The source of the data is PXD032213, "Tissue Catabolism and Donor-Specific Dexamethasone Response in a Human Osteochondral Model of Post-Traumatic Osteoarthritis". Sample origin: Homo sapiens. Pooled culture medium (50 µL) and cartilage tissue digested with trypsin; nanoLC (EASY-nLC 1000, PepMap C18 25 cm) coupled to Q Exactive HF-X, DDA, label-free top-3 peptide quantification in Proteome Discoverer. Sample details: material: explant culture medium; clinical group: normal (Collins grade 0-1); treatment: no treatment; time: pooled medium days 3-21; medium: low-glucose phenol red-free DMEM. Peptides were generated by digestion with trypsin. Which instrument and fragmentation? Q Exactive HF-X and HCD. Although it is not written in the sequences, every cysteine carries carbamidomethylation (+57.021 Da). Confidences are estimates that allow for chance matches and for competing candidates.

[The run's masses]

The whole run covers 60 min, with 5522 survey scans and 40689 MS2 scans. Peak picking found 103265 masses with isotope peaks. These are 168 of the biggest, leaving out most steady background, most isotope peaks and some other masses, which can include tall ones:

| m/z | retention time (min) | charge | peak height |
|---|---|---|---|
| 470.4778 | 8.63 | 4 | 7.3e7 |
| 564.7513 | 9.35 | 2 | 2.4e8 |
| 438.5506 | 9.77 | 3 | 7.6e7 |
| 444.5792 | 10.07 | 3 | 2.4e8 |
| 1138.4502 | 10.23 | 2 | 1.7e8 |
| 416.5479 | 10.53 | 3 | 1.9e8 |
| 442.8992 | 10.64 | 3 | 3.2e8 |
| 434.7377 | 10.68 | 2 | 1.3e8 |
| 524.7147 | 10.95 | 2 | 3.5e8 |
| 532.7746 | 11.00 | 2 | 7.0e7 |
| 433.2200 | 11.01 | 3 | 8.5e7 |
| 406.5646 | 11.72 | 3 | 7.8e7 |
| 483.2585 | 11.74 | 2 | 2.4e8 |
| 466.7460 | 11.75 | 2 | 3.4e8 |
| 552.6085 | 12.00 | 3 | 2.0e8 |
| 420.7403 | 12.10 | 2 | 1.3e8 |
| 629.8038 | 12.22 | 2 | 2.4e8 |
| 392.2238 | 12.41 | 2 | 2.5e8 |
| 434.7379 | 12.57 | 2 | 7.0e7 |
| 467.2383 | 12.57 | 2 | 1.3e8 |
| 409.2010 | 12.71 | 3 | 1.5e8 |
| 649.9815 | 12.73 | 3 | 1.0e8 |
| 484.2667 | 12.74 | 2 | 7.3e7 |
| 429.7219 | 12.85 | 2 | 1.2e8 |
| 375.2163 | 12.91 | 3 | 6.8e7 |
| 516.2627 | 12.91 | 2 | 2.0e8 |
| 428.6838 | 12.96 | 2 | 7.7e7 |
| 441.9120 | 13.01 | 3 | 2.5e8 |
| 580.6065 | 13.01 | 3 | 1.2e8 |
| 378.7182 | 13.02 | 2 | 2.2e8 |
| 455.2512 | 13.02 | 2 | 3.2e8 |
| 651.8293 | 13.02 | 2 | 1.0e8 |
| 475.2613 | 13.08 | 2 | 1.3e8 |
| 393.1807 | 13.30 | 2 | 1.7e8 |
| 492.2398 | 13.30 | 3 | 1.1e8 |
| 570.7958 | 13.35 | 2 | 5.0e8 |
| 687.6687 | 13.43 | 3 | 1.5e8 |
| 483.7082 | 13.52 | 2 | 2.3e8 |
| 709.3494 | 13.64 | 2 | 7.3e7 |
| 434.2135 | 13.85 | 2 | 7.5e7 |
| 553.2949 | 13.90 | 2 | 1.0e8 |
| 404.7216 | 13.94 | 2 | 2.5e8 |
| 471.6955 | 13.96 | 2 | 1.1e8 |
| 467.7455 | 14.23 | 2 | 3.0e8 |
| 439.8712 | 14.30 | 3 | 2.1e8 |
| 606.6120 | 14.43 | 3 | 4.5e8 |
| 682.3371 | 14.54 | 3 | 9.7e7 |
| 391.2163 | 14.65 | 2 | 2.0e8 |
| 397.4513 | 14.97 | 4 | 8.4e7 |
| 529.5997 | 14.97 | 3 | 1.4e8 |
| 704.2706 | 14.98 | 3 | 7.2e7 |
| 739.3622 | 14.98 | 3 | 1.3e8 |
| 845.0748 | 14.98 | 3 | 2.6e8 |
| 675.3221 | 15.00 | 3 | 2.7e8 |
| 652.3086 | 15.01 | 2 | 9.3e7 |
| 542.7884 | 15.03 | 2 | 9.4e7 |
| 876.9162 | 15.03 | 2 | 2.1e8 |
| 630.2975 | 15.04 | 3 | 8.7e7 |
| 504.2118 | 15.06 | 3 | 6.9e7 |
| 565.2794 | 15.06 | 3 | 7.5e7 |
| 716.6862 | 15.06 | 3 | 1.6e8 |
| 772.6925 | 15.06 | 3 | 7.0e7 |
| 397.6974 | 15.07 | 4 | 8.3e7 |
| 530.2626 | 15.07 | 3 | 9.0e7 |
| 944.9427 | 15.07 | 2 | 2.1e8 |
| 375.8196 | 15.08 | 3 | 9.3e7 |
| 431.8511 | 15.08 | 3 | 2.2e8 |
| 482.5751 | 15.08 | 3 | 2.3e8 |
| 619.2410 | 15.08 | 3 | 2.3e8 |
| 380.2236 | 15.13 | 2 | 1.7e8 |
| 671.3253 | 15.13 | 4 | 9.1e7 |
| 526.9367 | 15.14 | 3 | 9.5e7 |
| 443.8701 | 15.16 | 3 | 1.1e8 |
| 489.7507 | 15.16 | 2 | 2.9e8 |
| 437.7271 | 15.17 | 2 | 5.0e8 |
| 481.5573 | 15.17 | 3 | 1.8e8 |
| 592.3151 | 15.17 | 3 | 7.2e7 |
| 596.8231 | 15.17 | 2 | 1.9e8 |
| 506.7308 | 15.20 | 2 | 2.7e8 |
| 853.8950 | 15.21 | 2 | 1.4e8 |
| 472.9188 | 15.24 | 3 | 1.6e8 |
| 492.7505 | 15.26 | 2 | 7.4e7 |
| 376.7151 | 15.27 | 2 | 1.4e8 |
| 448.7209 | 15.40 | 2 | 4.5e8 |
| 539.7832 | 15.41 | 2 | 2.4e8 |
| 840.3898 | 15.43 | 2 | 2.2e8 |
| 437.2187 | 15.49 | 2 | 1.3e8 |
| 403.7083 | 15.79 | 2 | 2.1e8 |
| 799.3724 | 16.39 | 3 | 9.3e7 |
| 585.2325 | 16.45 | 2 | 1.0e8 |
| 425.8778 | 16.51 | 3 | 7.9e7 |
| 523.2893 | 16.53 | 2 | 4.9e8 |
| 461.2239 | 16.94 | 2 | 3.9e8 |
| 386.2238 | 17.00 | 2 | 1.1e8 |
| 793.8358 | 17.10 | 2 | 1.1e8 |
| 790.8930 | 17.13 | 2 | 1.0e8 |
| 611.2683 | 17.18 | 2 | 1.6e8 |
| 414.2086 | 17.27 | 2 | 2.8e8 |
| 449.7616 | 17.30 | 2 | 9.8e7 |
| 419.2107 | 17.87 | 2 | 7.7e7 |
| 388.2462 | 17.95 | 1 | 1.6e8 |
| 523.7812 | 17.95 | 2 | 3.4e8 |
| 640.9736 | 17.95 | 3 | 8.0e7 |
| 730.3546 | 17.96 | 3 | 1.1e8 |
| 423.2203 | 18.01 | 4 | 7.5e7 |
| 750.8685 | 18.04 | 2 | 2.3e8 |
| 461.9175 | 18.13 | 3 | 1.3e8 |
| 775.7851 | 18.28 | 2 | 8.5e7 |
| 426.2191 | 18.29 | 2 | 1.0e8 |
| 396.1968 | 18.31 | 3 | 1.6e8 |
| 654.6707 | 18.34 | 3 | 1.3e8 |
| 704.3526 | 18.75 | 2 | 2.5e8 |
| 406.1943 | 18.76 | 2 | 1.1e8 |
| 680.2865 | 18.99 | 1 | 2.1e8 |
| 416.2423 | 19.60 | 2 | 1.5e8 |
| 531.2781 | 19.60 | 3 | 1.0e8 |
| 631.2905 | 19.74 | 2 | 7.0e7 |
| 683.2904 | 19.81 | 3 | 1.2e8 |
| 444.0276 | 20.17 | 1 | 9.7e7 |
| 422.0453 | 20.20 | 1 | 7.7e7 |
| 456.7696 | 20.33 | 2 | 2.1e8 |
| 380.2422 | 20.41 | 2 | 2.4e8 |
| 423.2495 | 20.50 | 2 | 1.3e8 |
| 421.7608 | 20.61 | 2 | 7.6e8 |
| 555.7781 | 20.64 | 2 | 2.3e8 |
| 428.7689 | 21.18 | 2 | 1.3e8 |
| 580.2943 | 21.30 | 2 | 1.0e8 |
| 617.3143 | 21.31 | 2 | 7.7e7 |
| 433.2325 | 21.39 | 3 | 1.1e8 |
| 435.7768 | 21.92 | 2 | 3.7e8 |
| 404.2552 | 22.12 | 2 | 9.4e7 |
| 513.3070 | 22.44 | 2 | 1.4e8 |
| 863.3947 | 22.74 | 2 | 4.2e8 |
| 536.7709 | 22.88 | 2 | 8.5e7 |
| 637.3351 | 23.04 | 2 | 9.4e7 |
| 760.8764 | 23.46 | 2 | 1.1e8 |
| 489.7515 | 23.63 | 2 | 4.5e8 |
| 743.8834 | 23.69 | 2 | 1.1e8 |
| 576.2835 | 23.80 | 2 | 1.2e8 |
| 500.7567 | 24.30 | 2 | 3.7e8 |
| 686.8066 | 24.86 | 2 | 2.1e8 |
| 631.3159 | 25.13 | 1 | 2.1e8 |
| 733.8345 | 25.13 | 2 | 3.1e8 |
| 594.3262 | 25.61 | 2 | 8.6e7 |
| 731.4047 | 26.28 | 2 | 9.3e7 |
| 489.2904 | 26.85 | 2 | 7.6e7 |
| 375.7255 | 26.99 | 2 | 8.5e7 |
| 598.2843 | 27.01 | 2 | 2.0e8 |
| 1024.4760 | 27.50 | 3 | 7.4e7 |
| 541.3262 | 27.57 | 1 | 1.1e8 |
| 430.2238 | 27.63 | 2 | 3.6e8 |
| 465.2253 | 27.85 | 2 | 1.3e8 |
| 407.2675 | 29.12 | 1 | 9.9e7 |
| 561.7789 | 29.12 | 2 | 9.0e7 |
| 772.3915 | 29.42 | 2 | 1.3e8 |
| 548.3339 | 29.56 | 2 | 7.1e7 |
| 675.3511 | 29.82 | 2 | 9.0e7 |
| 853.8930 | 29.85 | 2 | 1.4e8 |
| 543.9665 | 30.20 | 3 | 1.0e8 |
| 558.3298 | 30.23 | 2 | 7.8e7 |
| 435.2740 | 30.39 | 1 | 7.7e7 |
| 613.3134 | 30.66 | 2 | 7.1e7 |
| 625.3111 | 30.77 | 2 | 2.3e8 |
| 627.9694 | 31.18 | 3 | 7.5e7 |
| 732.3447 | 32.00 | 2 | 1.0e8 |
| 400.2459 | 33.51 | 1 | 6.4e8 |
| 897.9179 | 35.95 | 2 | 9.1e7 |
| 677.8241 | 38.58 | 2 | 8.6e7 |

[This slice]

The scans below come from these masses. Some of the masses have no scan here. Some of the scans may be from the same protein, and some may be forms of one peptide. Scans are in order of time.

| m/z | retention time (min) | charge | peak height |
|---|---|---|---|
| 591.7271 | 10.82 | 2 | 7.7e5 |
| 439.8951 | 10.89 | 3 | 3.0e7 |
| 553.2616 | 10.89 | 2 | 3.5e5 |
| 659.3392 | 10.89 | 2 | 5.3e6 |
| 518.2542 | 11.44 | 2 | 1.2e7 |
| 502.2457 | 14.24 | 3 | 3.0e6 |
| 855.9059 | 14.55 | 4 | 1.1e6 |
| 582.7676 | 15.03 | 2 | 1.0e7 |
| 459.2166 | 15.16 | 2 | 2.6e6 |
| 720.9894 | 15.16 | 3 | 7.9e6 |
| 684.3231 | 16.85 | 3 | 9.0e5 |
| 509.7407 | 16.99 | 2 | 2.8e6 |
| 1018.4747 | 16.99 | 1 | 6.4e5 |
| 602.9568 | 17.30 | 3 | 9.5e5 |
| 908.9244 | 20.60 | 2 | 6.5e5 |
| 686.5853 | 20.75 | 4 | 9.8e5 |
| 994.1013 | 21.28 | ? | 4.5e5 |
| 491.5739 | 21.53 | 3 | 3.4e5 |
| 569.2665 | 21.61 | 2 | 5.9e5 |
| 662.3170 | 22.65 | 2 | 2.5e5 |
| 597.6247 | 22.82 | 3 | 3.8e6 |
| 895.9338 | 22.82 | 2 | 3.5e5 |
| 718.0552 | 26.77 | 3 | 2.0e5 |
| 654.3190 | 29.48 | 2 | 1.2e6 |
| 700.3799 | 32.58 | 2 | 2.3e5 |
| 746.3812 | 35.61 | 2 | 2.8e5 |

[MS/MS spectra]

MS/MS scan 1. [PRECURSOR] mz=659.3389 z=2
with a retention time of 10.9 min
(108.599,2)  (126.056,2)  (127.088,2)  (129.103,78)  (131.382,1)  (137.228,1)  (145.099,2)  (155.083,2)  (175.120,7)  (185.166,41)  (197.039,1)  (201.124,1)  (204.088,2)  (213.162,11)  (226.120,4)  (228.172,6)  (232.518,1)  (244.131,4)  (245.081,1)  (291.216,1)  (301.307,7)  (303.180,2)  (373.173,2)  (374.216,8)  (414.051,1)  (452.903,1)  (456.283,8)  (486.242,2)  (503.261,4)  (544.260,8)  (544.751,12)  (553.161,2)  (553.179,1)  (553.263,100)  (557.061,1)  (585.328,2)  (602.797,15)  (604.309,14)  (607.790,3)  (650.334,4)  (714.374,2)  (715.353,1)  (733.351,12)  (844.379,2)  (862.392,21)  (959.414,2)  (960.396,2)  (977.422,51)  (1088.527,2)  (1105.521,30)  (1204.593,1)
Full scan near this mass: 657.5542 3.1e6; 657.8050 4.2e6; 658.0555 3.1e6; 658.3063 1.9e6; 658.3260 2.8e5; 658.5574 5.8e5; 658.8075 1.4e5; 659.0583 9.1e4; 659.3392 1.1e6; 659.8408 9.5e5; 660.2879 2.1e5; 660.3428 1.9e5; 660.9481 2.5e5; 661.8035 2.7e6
Ranked matches:
- LVKDEETEAQR, 99%
Protein: Isoform 2 of Chordin-like protein 2 (CHRDL2, Q6WN34-2)
Ion assignments:
* 175.12 = y1
* 185.17 = a2
* 213.16 = b2
* 228.17 = int VK
* 244.13 = int KD
* 303.18 = y2
* 373.17 = int KDE
* 374.22 = y3
* 456.28 = b4
* 503.26 = y4
* 544.26 = y9-H2O^2
* 544.75 = y9-NH3^2
* 553.26 = y9^2
* 585.33 = b5
* 602.80 = y10^2
* 604.31 = y5
* 650.33 = p-H2O^2
* 714.37 = b6
* 733.35 = y6
* 844.38 = y7-H2O
* 862.39 = y7
* 959.41 = y8-H2O
* 960.40 = y8-NH3
* 977.42 = y8
* 1105.52 = y9
* 1204.59 = y10

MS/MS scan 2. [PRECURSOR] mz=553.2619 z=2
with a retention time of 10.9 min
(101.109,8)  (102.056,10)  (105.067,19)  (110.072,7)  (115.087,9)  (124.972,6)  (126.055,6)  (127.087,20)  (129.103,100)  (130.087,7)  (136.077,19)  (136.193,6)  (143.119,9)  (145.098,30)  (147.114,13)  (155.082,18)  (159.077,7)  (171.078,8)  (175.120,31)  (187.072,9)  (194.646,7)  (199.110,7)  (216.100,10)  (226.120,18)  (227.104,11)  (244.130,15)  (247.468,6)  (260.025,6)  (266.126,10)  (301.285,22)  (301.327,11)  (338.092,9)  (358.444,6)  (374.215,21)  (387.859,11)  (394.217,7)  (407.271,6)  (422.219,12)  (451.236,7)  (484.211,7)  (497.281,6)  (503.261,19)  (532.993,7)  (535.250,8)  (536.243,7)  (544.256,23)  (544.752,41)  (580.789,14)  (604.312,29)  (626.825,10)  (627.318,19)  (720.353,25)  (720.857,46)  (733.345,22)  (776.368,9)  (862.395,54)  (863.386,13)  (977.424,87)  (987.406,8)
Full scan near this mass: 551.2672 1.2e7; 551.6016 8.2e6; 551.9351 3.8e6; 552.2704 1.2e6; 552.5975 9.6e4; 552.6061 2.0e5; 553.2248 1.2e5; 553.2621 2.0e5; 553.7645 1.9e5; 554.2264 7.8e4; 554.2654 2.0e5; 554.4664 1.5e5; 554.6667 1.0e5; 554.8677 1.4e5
Compared with scan 1, this peptide measures about 212.15 Da lighter. The two peak together, so the shorter may have broken off the longer in the ion source. The peaks in common include scan 1's y1, y3, y4, y5, y6, y7 and y8. Shifted by that mass: scan 1's b4 to 244.13 (b2 here).
Ranked matches:
- KDEETEAQR, 99%
Protein: Isoform 2 of Chordin-like protein 2 (CHRDL2, Q6WN34-2)
Ion assignments:
* 101.11 = a1
* 102.06 = immonium E
* 175.12 = y1
* 226.12 = b2-H2O
* 227.10 = b2-NH3
* 244.13 = b2
* 374.22 = y3
* 484.21 = b4-H2O
* 503.26 = y4
* 544.26 = p-H2O^2
* 544.75 = p-NH3^2
* 604.31 = y5
* 733.35 = y6
* 862.40 = y7
* 977.42 = y8

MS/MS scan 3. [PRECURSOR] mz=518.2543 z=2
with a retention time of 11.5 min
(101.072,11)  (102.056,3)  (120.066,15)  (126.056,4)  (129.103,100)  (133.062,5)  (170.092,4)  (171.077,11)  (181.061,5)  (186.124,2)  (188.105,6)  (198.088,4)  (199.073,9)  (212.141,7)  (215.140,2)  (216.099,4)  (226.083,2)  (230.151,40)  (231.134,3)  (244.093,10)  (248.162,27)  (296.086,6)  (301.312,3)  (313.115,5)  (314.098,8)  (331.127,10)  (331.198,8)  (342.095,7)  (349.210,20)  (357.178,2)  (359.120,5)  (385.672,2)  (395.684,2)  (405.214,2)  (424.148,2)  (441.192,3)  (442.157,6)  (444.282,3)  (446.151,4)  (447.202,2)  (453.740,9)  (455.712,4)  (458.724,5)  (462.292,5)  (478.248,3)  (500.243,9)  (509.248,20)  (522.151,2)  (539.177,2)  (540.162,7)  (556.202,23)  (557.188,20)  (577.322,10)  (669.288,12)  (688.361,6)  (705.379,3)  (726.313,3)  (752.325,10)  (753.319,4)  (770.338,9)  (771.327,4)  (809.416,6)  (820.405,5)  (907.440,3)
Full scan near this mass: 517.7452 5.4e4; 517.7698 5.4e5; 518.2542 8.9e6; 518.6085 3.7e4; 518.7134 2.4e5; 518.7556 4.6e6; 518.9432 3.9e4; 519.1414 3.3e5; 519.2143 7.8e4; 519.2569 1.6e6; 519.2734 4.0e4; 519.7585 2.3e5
Ranked matches:
- QSDQDITKT, 99%
Protein: Isoform 2 of Chordin-like protein 2 (CHRDL2, Q6WN34-2)
Ion assignments:
* 101.07 = a1
* 102.06 = y1-H2O
* 120.07 = y1
* 188.11 = a2
* 198.09 = b2-H2O
* 199.07 = b2-NH3
* 215.14 = int IT
* 216.10 = b2
* 230.15 = y2-H2O
* 231.13 = y2-NH3
* 244.09 = int DQ
* 248.16 = y2
* 313.12 = b3-H2O
* 314.10 = b3-NH3
* 331.13 = b3
* 331.20 = y3-H2O
* 349.21 = y3
* 357.18 = int QDI
* 359.12 = int DQD
* 442.16 = b4-NH3
* 444.28 = y4-H2O
* 446.15 = int SDQD
* 458.72 = b8^2
* 462.29 = y4
* 509.25 = p-H2O^2
* 556.20 = b5-H2O
* 557.19 = b5-NH3
* 577.32 = y5
* 669.29 = b6-H2O
* 688.36 = y6-NH3
* 705.38 = y6
* 770.34 = b7-H2O
* 771.33 = b7-NH3
* 820.41 = y7
* 907.44 = y8

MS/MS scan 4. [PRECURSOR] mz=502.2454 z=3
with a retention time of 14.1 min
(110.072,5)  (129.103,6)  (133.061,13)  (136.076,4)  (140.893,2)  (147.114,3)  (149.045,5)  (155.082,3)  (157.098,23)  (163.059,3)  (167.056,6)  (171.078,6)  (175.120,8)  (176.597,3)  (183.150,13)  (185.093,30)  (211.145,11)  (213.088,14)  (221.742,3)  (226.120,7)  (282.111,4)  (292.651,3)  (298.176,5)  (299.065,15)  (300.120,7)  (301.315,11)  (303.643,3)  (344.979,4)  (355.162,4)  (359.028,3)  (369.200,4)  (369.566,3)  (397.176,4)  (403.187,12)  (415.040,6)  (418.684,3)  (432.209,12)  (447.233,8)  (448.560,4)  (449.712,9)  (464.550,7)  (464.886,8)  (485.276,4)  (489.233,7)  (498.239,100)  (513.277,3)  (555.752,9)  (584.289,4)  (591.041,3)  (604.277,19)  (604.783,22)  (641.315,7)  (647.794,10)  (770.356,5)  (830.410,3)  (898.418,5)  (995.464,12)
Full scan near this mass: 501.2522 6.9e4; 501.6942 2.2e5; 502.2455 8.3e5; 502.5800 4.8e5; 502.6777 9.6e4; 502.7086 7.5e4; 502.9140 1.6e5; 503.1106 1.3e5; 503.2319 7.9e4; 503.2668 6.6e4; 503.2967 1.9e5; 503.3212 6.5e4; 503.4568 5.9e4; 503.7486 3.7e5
Ranked matches:
- LPSPDPGAEGHGQSR, 99%
Protein: Isoform 2 of Chordin-like protein 2 (CHRDL2, Q6WN34-2)
Ion assignments:
* 110.07 = immonium H
* 155.08 = int PG
* 157.10 = int PS-CO
* 175.12 = y1
* 183.15 = a2
* 185.09 = int PS
* 211.15 = b2
* 213.09 = int PD
* 226.12 = int PGA
* 282.11 = int SPD-H2O
* 292.65 = y5^2
* 298.18 = b3
* 300.12 = int SPD
* 355.16 = int PGAE
* 397.18 = int PSPD
* 403.19 = y12^3
* 447.23 = y4
* 449.71 = y9^2
* 464.55 = y14^3
* 464.89 = y14^3 iso1
* 489.23 = y10-H2O^2
* 498.24 = y10^2
* 555.75 = y11^2
* 584.29 = y5
* 604.28 = y12^2
* 604.78 = y12^2 iso1
* 641.32 = y6
* 647.79 = y13^2
* 770.36 = y7
* 898.42 = y9
* 995.46 = y10

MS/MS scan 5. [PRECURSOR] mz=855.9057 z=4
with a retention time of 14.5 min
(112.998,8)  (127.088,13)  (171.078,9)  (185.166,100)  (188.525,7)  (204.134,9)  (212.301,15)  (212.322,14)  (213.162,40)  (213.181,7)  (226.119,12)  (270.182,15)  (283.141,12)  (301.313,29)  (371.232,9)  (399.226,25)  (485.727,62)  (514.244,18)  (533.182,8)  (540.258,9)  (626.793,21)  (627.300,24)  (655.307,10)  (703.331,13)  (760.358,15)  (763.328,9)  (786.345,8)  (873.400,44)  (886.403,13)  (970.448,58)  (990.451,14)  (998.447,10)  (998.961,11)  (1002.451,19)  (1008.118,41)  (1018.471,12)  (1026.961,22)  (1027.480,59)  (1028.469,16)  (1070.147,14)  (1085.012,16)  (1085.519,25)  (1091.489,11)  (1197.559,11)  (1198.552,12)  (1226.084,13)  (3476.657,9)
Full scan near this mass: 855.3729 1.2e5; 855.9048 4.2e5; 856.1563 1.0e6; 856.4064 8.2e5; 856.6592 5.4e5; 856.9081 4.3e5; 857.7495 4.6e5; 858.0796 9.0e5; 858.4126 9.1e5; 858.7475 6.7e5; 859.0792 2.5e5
Ranked matches: unidentified

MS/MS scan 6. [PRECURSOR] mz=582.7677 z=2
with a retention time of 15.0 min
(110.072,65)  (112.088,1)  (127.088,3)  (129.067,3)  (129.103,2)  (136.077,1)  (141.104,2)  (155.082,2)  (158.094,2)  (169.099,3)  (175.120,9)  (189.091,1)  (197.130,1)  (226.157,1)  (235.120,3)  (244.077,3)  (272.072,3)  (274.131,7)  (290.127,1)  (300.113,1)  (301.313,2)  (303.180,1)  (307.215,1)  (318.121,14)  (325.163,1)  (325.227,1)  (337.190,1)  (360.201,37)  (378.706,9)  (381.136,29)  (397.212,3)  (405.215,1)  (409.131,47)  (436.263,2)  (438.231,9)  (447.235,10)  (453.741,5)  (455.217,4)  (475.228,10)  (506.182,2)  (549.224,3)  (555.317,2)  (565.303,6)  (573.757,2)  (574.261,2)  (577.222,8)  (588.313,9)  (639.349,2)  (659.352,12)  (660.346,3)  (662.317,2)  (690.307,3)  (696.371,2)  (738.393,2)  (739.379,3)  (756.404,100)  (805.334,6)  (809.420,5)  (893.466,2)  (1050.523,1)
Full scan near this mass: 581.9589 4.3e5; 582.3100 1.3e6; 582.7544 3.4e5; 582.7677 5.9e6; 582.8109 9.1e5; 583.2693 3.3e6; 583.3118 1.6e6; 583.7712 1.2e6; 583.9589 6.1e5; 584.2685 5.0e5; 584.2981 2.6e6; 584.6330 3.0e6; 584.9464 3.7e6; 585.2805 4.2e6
Ranked matches:
- (pyro)-QCHPALDGQR, 99%
Protein: Insulin-like growth factor-binding protein 4 (IGFBP4, P22692)
Ion assignments:
* 110.07 = immonium H
* 112.09 = immonium R-NH3
* 141.10 = int PA-CO
* 158.09 = y1-NH3
* 169.10 = int PA
* 175.12 = y1
* 235.12 = int HP
* 244.08 = a2
* 272.07 = b2
* 303.18 = y2
* 360.20 = y3
* 378.71 = y7^2
* 381.14 = a3
* 397.21 = int PALD
* 409.13 = b3
* 438.23 = y8-H2O^2
* 447.24 = y8^2
* 475.23 = y4
* 506.18 = b4
* 549.22 = a5
* 573.76 = p-H2O^2
* 574.26 = p-H2O^2 iso1
* 577.22 = b5
* 588.31 = y5
* 659.35 = y6
* 690.31 = b6
* 738.39 = y7-H2O
* 739.38 = y7-NH3
* 756.40 = y7
* 805.33 = b7
* 893.47 = y8

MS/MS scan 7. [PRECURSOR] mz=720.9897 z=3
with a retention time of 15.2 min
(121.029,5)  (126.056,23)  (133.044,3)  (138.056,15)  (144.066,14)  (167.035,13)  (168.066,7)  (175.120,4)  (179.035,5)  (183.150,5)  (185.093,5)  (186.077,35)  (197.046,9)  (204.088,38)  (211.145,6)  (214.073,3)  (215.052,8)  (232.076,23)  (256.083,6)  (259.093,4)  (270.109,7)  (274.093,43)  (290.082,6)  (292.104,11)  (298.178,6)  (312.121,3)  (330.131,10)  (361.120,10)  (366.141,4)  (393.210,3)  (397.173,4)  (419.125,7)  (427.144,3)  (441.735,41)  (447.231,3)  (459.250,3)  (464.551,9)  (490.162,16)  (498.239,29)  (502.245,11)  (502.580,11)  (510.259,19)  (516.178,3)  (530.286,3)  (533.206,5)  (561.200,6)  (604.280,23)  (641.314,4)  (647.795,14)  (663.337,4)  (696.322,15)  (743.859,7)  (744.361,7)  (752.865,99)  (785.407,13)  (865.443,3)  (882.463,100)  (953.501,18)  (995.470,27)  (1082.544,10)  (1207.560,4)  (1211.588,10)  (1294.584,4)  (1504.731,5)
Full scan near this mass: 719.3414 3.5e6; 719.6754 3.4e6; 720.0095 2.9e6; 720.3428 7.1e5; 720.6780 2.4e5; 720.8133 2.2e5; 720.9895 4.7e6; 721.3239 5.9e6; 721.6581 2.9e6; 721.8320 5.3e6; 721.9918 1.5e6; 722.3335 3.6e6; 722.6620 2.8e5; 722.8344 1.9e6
Ranked matches:
- LPSPDPGAEGHGQSR with O-linked sugar of composition HexNAc1Hex1NeuAc1 (+656.228 Da) (unlocalised), 90%
Protein: Isoform 2 of Chordin-like protein 2 (CHRDL2, Q6WN34-2)
Ion assignments:
* 138.06 = oxonium HexNAc fragment
* 144.07 = oxonium HexNAc fragment
* 168.07 = oxonium HexNAc-2H2O
* 175.12 = y1
* 183.15 = a2
* 185.09 = int PS
* 186.08 = oxonium HexNAc-H2O
* 204.09 = oxonium HexNAc
* 211.15 = b2
* 270.11 = int DPG
* 274.09 = oxonium NeuAc-H2O
* 292.10 = oxonium NeuAc
* 298.18 = b3
* 366.14 = oxonium HexHexNAc
* 397.17 = int PSPD
* 447.23 = y4
* 464.55 = y14^3
* 498.24 = y10^2
* 502.25 = Y0^3
* 502.58 = Y0^3 iso1
* 510.26 = b5
* 604.28 = y12^2
* 641.31 = y6
* 647.80 = y13^2
* 696.32 = y14^2
* 752.87 = Y0^2
* 995.47 = y10
* 1207.56 = y12
* 1294.58 = y13
* 1504.73 = Y0

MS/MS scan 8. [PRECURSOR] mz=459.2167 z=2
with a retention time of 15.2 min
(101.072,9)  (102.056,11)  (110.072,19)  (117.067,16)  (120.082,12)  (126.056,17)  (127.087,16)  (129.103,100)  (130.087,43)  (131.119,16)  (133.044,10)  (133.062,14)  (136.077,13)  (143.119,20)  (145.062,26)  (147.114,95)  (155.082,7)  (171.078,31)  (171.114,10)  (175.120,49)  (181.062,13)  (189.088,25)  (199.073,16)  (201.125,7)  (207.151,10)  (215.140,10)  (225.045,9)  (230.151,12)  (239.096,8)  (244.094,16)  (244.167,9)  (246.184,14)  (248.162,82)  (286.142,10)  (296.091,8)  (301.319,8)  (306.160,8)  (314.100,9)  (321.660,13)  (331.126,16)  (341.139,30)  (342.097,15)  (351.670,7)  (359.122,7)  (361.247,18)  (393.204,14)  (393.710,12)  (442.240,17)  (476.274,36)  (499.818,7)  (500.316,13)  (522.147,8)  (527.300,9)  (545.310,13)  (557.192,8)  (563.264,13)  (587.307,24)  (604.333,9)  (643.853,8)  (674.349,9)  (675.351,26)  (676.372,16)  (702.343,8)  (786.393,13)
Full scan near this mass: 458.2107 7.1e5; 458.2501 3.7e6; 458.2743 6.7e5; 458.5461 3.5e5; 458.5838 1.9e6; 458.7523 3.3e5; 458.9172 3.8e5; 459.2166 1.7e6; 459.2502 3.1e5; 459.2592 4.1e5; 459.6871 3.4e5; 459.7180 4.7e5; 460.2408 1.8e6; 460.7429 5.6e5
Ranked matches:
- (pyro)-QSDQDITK, 99%
Protein: Isoform 2 of Chordin-like protein 2 (CHRDL2, Q6WN34-2)
Ion assignments:
* 101.07 = immonium Q
* 129.10 = y1-H2O
* 130.09 = y1-NH3
* 147.11 = y1
* 171.08 = a2
* 181.06 = b2-H2O
* 199.07 = b2
* 230.15 = y2-H2O
* 248.16 = y2
* 296.09 = b3-H2O
* 314.10 = b3
* 331.13 = int SDQ
* 351.67 = y6-NH3^2
* 359.12 = int DQD
* 361.25 = y3
* 476.27 = y4
* 557.19 = b5
* 587.31 = y5-NH3
* 604.33 = y5

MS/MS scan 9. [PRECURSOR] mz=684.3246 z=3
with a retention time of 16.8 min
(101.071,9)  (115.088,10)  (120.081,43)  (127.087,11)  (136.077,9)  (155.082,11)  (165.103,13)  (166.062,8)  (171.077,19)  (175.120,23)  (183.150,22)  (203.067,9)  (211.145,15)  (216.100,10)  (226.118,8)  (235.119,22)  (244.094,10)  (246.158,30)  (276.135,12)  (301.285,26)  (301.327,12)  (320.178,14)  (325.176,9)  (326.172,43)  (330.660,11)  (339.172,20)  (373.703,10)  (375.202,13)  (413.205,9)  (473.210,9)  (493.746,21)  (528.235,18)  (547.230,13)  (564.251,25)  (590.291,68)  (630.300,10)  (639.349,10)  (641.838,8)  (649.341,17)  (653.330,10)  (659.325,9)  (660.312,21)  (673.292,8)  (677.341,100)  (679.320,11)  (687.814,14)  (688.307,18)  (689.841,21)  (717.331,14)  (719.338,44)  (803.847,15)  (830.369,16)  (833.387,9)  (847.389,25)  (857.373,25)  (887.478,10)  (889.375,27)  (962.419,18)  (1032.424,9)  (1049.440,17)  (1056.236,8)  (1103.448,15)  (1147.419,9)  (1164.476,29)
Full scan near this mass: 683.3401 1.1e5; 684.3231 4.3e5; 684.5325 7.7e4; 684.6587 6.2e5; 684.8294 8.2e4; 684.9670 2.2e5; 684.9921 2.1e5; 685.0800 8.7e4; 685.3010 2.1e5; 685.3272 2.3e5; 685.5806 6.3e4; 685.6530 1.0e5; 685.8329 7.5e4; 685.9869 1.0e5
Ranked matches:
- PHSQNLPLDSDQESQEAR, 99%
Protein: Isoform 2 of Chordin-like protein 2 (CHRDL2, Q6WN34-2)
Ion assignments:
* 101.07 = immonium Q
* 175.12 = y1
* 183.15 = int LP-CO
* 203.07 = int DS
* 211.15 = int LP
* 216.10 = int SQ
* 235.12 = b2
* 244.09 = int DQ
* 246.16 = y2
* 326.17 = int PLD
* 330.66 = b6-NH3^2
* 339.17 = b6^2
* 375.20 = y3
* 413.21 = int PLDS
* 528.24 = int PLDSD
* 547.23 = b5-NH3
* 564.25 = b5
* 590.29 = y5
* 649.34 = a6
* 659.33 = b6-H2O
* 660.31 = b6-NH3
* 677.34 = b6
* 687.81 = y12^2
* 719.34 = y6
* 830.37 = y7-NH3
* 847.39 = y7
* 887.48 = b8
* 962.42 = y8
* 1032.42 = y9-NH3
* 1049.44 = y9
* 1164.48 = y10

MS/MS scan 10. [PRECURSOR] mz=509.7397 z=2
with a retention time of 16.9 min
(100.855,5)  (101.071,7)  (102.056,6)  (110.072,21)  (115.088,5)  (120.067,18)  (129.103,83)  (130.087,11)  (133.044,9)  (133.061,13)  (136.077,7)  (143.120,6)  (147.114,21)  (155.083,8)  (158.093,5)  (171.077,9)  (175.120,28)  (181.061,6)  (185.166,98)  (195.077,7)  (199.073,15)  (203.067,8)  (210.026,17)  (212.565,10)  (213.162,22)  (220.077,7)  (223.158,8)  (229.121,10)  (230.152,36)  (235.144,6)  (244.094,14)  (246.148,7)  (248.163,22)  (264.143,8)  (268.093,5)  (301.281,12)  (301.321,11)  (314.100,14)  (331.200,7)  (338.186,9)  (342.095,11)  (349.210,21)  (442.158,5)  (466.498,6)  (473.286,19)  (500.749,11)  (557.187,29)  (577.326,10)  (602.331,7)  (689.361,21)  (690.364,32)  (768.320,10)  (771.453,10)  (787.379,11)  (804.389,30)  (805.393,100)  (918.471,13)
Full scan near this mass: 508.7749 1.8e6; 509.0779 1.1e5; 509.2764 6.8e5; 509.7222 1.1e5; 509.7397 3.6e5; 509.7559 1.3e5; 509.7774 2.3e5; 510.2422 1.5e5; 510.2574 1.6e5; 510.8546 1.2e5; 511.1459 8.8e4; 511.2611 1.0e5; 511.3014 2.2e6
Compared with scan 3, the neutral mass is about 17.03 Da lighter. Shared peaks include that scan's y1, y2, y3 and y5. Shifted by that mass: scan 3's b2 to 199.07, b3 to 314.10.
Ranked matches:
- (pyro)-QSDQDITKT, 99%
Protein: Isoform 2 of Chordin-like protein 2 (CHRDL2, Q6WN34-2)
Ion assignments:
* 101.07 = immonium Q
* 102.06 = y1-H2O
* 120.07 = y1
* 171.08 = a2
* 181.06 = b2-H2O
* 199.07 = b2
* 230.15 = y2-H2O
* 248.16 = y2
* 314.10 = b3
* 331.20 = y3-H2O
* 349.21 = y3
* 442.16 = b4
* 557.19 = b5
* 577.33 = y5

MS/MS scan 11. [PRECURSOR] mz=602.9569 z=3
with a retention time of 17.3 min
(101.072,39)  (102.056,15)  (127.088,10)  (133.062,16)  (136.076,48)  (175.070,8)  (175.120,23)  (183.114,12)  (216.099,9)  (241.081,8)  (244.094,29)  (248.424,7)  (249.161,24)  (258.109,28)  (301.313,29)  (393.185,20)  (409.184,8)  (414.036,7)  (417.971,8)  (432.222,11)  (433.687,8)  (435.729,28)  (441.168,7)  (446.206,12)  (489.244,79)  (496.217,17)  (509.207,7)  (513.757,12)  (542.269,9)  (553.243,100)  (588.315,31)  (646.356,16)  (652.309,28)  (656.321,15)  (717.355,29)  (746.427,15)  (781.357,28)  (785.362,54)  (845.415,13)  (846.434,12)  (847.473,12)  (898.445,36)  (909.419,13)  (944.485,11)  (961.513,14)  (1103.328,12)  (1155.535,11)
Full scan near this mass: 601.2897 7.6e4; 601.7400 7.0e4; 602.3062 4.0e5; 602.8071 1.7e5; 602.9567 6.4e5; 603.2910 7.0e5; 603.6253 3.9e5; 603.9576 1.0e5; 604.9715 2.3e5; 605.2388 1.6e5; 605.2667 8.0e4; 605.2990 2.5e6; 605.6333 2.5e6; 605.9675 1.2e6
Ranked matches:
- YLQHNEIQEVGSSM(ox)R, 99%
Protein: Fibromodulin (FMOD, Q06828)
Ion assignments:
* 101.07 = immonium Q
* 102.06 = immonium E
* 136.08 = immonium Y
* 175.07 = int SS
* 175.12 = y1
* 216.10 = int NE-CO
* 244.09 = int NE
* 249.16 = a2
* 258.11 = int QE
* 393.19 = b6^2
* 409.18 = y3
* 432.22 = y4-CH4SO
* 446.21 = y8-H2O^2
* 489.24 = y5-CH4SO
* 496.22 = y4
* 513.76 = b8^2
* 542.27 = b4
* 553.24 = y5
* 588.32 = y6-CH4SO
* 652.31 = y6
* 656.32 = b5
* 717.36 = y7-CH4SO
* 781.36 = y7
* 785.36 = b6
* 845.42 = y8-CH4SO
* 898.45 = b7
* 909.42 = y8
* 1155.54 = b9

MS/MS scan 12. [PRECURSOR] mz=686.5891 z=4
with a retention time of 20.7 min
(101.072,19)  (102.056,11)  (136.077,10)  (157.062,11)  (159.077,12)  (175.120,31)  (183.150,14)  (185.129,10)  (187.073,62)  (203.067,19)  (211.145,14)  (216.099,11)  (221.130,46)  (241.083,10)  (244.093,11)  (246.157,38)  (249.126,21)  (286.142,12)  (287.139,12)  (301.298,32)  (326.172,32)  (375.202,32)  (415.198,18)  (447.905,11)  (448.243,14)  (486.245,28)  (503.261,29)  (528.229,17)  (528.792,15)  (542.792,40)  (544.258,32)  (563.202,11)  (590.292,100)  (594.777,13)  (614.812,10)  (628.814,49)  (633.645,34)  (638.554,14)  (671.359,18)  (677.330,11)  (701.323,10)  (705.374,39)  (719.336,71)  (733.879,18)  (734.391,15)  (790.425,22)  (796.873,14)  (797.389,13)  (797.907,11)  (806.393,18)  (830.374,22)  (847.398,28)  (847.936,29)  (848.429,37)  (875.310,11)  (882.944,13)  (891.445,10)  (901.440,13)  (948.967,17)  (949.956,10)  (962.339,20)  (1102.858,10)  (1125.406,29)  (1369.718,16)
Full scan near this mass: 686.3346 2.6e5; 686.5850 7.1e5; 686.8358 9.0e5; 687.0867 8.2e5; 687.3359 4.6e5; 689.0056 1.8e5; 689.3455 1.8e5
Against scan 9, this peptide measures about 692.38 Da heavier. The peaks in common include scan 9's y1, y2, y3, y5, y6 and y7. Shifted by that mass: that scan's b6 to 1369.72 (b13 here).
Ranked matches:
- GEVPGPRPHSQNLPLDSDQESQEAR, 90%
Protein: Isoform 2 of Chordin-like protein 2 (CHRDL2, Q6WN34-2)
Ion assignments:
* 101.07 = immonium Q
* 102.06 = immonium E
* 159.08 = a2
* 175.12 = y1
* 183.15 = int LP-CO
* 187.07 = b2
* 203.07 = int DS
* 211.15 = int LP
* 216.10 = int SQ
* 244.09 = int DQ
* 246.16 = y2
* 286.14 = b3
* 287.14 = y5-NH3^2
* 326.17 = int EVP
* 375.20 = y3
* 415.20 = y7-H2O^2
* 503.26 = y4
* 528.23 = int PLDSD
* 590.29 = y5
* 628.81 = b12^2
* 701.32 = y6-H2O
* 719.34 = y6
* 733.88 = b14^2
* 790.43 = b8
* 830.37 = y7-NH3
* 847.40 = y7
* 847.94 = b16^2
* 882.94 = b17-NH3^2
* 891.45 = b17^2
* 948.97 = b18^2
* 1369.72 = b13

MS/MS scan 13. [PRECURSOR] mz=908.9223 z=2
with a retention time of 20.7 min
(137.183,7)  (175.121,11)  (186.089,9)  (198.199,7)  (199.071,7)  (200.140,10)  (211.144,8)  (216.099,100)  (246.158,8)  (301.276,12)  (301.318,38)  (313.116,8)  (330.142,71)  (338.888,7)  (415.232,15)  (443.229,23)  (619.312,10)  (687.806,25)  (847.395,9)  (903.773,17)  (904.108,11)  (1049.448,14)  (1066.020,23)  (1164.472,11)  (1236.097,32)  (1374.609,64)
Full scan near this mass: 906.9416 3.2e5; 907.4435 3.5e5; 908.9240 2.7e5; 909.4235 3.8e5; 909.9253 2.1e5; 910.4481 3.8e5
Compared with scan 9, the neutral mass is about 234.12 Da lighter. The peaks in common include that scan's y1, y2, y7, y9, y10 and y12^2. Moved by the same mass: that scan's b6 to 443.23 (b4 here).
Ranked matches:
- SQNLPLDSDQESQEAR, 99%
Protein: Isoform 2 of Chordin-like protein 2 (CHRDL2, Q6WN34-2)
Ion assignments:
* 175.12 = y1
* 199.07 = b2-NH3
* 211.14 = int LP
* 216.10 = b2
* 246.16 = y2
* 313.12 = b3-NH3
* 330.14 = b3
* 415.23 = a4
* 443.23 = b4
* 687.81 = y12^2
* 847.40 = y7
* 1049.45 = y9
* 1164.47 = y10
* 1374.61 = y12

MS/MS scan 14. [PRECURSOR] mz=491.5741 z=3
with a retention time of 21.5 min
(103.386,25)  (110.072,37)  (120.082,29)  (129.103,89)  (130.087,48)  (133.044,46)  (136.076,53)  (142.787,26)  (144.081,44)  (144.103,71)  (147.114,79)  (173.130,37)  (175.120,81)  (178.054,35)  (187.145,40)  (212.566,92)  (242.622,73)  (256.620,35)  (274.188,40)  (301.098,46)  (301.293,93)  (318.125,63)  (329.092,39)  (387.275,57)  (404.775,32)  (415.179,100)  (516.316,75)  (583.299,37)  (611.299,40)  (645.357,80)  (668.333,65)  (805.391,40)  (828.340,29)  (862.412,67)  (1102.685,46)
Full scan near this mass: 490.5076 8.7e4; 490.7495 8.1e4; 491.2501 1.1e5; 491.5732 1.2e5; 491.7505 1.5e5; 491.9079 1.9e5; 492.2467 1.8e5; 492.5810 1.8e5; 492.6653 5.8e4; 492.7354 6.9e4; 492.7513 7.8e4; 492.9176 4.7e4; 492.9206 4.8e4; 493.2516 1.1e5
Ranked matches:
- CR(cit)PPVGCEELVR, 90%
Protein: Insulin-like growth factor-binding protein 4 (IGFBP4, P22692)
Ion assignments:
* 133.04 = a1
* 175.12 = y1
* 256.62 = b4^2
* 274.19 = y2
* 301.10 = b2-NH3
* 318.13 = b2
* 387.28 = y3
* 415.18 = b3
* 516.32 = y4
* 611.30 = b5
* 645.36 = y5
* 805.39 = y6
* 862.41 = y7

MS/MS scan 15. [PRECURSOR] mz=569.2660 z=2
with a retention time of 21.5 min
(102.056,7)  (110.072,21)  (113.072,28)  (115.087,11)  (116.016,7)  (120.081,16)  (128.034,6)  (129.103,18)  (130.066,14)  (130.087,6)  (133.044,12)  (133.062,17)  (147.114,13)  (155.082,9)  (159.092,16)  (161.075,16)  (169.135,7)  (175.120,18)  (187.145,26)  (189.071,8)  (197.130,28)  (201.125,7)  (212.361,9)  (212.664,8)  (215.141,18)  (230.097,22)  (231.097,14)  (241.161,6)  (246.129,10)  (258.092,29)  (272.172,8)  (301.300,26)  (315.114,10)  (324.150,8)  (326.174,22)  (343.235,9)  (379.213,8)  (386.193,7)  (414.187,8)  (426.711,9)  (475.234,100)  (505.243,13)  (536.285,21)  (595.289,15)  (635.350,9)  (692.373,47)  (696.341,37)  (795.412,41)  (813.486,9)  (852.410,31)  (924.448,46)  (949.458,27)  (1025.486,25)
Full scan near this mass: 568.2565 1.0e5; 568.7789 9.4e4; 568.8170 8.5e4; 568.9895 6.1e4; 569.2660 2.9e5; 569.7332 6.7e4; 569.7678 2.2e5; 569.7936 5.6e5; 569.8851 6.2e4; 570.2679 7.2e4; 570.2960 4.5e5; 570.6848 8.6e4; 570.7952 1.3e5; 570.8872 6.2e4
Ranked matches:
- GMPCGVYTPR, 99%
Protein: Insulin-like growth factor-binding protein 4 (IGFBP4, P22692)
Ion assignments:
* 133.04 = immonium C(cam)
* 161.08 = a2
* 175.12 = y1
* 189.07 = b2
* 272.17 = y2
* 315.11 = int PCG
* 426.71 = y7^2
* 475.23 = y8^2
* 536.29 = y4
* 635.35 = y5
* 692.37 = y6
* 852.41 = y7
* 949.46 = y8

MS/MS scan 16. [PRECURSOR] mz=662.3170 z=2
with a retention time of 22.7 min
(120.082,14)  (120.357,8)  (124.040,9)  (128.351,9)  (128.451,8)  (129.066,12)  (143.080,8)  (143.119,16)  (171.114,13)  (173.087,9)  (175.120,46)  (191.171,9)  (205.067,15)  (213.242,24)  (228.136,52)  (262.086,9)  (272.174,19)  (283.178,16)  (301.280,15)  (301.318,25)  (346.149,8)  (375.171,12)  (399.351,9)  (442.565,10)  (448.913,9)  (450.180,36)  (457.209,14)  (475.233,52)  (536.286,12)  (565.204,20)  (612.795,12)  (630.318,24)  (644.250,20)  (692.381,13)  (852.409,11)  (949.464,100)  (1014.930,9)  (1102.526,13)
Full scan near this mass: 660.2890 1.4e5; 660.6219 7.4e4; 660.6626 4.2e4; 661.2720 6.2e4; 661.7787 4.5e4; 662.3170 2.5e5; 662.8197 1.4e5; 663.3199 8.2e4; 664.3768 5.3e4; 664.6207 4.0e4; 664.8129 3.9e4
Relative to scan 15, the neutral mass is about 186.10 Da heavier. The peaks in common include that scan's y1, y2, y4, y6, y7, y8 and y8^2. Moved by the same mass: scan 15's b2 to 375.17 (b4 here).
Ranked matches:
- GLGM(ox)PCGVYTPR, 99%
Protein: Insulin-like growth factor-binding protein 4 (IGFBP4, P22692)
Ion assignments:
* 143.12 = a2
* 171.11 = b2
* 175.12 = y1
* 205.07 = int GM(ox)
* 228.14 = b3
* 272.17 = y2
* 375.17 = b4
* 475.23 = y8^2
* 536.29 = y4
* 630.32 = p-CH4SO^2
* 692.38 = y6
* 852.41 = y7
* 949.46 = y8

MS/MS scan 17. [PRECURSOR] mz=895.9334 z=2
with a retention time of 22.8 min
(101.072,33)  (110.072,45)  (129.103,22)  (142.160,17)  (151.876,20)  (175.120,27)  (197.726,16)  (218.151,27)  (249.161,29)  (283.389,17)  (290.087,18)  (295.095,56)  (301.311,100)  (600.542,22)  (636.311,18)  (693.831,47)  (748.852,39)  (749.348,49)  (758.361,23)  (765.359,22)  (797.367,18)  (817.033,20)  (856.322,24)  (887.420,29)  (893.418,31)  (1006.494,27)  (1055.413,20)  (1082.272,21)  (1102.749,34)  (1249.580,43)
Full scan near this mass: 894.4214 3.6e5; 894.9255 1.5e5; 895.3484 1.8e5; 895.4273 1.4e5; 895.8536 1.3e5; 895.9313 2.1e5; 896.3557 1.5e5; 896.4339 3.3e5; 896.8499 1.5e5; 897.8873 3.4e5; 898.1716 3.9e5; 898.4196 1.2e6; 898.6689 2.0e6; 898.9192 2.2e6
Against scan 11, the neutral mass is about 16.00 Da lighter. Recurring here: scan 11's y1. Moved by the same mass: scan 11's y6 to 636.31, y7 to 765.36, y8 to 893.42.
Ranked matches:
- YLQHNEIQEVGSSMR, 99%
Protein: Fibromodulin (FMOD, Q06828)
Ion assignments:
* 101.07 = immonium Q
* 110.07 = immonium H
* 175.12 = y1
* 249.16 = a2
* 636.31 = y6
* 693.83 = y12^2
* 748.85 = y13-H2O^2
* 749.35 = y13-NH3^2
* 765.36 = y7
* 887.42 = p-NH3^2
* 893.42 = y8
* 1006.49 = y9
* 1249.58 = y11

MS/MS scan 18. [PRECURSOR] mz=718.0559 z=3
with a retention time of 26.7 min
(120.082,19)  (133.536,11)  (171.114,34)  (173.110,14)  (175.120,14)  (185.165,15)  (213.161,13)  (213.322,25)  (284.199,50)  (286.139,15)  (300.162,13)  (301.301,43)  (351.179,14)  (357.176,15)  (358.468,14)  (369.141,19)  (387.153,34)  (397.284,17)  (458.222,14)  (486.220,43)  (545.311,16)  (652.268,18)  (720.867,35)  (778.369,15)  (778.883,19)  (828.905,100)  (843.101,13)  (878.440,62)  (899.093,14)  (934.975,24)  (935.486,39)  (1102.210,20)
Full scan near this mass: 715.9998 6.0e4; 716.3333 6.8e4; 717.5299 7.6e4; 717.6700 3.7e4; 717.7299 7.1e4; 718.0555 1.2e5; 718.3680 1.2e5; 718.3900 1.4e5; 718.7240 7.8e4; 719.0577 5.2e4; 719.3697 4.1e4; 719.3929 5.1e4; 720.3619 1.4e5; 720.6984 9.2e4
Ranked matches:
- VAIIVTDGRPQDQVN(deam)EVAAR, 75%
- VAIIVTDGRPQ(deam)DQVNEVAAR, 5%
- VAIIVTDGRPQDQ(deam)VNEVAAR, 5%
These differ only in where the modification sits.
Protein: Matrilin-3 (MATN3, O15232)
Ion assignments for the first candidate:
* 171.11 = b2
* 175.12 = y1
* 185.17 = int IV-CO
* 213.16 = int IV
* 284.20 = b3
* 397.28 = b4
* 545.31 = y5
* 720.87 = y13^2
* 828.91 = y15^2
* 878.44 = y16^2
* 934.98 = y17^2

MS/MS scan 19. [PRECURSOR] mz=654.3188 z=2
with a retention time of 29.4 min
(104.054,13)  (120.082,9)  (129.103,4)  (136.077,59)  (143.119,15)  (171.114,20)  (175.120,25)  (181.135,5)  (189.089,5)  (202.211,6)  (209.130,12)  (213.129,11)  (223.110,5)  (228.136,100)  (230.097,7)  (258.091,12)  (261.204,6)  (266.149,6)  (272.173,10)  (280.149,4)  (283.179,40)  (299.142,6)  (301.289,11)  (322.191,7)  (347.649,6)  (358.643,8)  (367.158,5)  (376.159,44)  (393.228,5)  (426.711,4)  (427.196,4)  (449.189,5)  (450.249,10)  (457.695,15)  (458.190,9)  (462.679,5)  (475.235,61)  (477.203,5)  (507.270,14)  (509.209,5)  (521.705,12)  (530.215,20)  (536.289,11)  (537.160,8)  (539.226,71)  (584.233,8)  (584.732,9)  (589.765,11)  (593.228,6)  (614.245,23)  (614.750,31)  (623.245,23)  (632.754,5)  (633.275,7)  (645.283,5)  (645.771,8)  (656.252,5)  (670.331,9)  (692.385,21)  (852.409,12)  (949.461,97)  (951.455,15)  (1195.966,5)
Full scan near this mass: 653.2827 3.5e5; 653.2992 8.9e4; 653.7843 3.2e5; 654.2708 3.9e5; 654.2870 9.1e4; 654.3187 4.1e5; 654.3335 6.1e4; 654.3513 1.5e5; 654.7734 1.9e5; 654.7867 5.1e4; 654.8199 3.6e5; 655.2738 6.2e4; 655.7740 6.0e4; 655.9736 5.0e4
Relative to scan 16, the neutral mass is about 16.00 Da lighter. Shared peaks include that scan's b2, b3, y1, y2, y4, y7, y8 and y8^2.
Ranked matches:
- GLGMPCGVYTPR, 99%
Protein: Insulin-like growth factor-binding protein 4 (IGFBP4, P22692)
Ion assignments:
* 104.05 = immonium M
* 136.08 = immonium Y
* 143.12 = a2
* 171.11 = b2
* 175.12 = y1
* 228.14 = b3
* 230.10 = int PC-CO
* 258.09 = int PC
* 272.17 = y2
* 426.71 = y7^2
* 475.24 = y8^2
* 536.29 = y4
* 852.41 = y7
* 949.46 = y8

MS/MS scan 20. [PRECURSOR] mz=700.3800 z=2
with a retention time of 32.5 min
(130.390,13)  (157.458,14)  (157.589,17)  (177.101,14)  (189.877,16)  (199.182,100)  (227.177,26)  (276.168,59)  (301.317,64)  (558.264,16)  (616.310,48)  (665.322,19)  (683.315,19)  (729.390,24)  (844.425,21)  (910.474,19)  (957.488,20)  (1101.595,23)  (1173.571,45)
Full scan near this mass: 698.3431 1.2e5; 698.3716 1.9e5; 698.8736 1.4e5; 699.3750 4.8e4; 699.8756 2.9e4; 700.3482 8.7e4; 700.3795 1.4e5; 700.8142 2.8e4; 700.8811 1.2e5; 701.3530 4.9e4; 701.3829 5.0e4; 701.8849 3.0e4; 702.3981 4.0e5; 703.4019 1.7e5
Ranked matches:
- IIDTLDIGPADTR, 99%
Protein: Matrilin-3 (MATN3, O15232)
Ion assignments:
* 199.18 = a2
* 227.18 = b2
* 276.17 = y2
* 616.31 = y6
* 729.39 = y7
* 844.43 = y8
* 957.49 = y9
* 1173.57 = y11

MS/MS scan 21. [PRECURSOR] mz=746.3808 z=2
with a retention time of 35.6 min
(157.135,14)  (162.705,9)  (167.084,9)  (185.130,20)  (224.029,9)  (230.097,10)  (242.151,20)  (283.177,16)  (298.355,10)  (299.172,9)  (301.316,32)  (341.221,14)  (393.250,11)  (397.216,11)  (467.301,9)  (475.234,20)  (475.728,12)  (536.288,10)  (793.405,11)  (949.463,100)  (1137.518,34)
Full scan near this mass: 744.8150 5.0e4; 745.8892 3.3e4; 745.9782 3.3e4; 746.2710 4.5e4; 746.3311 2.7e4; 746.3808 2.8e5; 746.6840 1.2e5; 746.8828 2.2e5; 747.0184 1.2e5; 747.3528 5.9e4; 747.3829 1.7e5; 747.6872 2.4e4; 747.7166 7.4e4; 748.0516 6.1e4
Against scan 19, the neutral mass is about 184.12 Da heavier. The peaks in common include scan 19's y4, y8 and y8^2.
Ranked matches:
- ALGLGMPCGVYTPR, 90%
Protein: Insulin-like growth factor-binding protein 4 (IGFBP4, P22692)
Ion assignments:
* 157.14 = a2
* 185.13 = b2
* 242.15 = b3
* 341.22 = int LGLG
* 475.23 = y8^2
* 536.29 = y4
* 949.46 = y8
* 1137.52 = y10

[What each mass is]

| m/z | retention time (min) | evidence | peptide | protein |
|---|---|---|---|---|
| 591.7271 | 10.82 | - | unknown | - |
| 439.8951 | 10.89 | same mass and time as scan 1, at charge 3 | LVKDEETEAQR | CHRDL2 |
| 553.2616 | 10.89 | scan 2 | KDEETEAQR | CHRDL2 |
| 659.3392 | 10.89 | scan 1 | LVKDEETEAQR | CHRDL2 |
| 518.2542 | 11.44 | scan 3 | QSDQDITKT | CHRDL2 |
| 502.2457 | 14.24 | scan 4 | LPSPDPGAEGHGQSR | CHRDL2 |
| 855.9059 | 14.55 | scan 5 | unknown | - |
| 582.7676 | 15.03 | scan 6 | (pyro)-QCHPALDGQR | IGFBP4 |
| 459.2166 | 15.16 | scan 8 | (pyro)-QSDQDITK | CHRDL2 |
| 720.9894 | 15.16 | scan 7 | LPSPDPGAEGHGQSR plus O-linked sugar of composition HexNAc1Hex1NeuAc1 (+656.228 Da), site not determined | CHRDL2 |
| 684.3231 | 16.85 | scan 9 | PHSQNLPLDSDQESQEAR | CHRDL2 |
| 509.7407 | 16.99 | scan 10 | (pyro)-QSDQDITKT | CHRDL2 |
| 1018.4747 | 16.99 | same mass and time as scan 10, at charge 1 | (pyro)-QSDQDITKT | CHRDL2 |
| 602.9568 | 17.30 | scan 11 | YLQHNEIQEVGSSM(ox)R | FMOD |
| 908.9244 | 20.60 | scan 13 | SQNLPLDSDQESQEAR | CHRDL2 |
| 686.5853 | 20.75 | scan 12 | GEVPGPRPHSQNLPLDSDQESQEAR | CHRDL2 |
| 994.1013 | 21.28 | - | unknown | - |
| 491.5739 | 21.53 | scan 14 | CR(cit)PPVGCEELVR | IGFBP4 |
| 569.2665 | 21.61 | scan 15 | GMPCGVYTPR | IGFBP4 |
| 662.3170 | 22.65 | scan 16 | GLGM(ox)PCGVYTPR | IGFBP4 |
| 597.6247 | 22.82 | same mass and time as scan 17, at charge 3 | YLQHNEIQEVGSSMR | FMOD |
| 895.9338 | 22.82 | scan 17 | YLQHNEIQEVGSSMR | FMOD |
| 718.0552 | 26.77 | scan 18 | VAIIVTDGRPQDQVN(deam)EVAAR (site uncertain) | MATN3 |
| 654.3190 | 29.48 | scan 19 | GLGMPCGVYTPR | IGFBP4 |
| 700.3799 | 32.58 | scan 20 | IIDTLDIGPADTR | MATN3 |
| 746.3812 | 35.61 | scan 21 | ALGLGMPCGVYTPR | IGFBP4 |

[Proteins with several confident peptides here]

- Scans 1, 2, 3, 4, 7, 8, 9, 10, 12 and 13: 8 peptides of Isoform 2 of Chordin-like protein 2 (CHRDL2, Q6WN34-2). These scans cover residues 371-406 and 428-451 of its 451 residues.
- Scans 6, 14, 15, 16, 19 and 21: 5 peptides of Insulin-like growth factor-binding protein 4 (IGFBP4, P22692). These scans cover residues 38-49, 60-73 and 214-223 of its 258 residues.
- Scans 18 and 20: 2 peptides of Matrilin-3 (MATN3, O15232). These scans cover residues 109-121 and 190-209 of its 486 residues.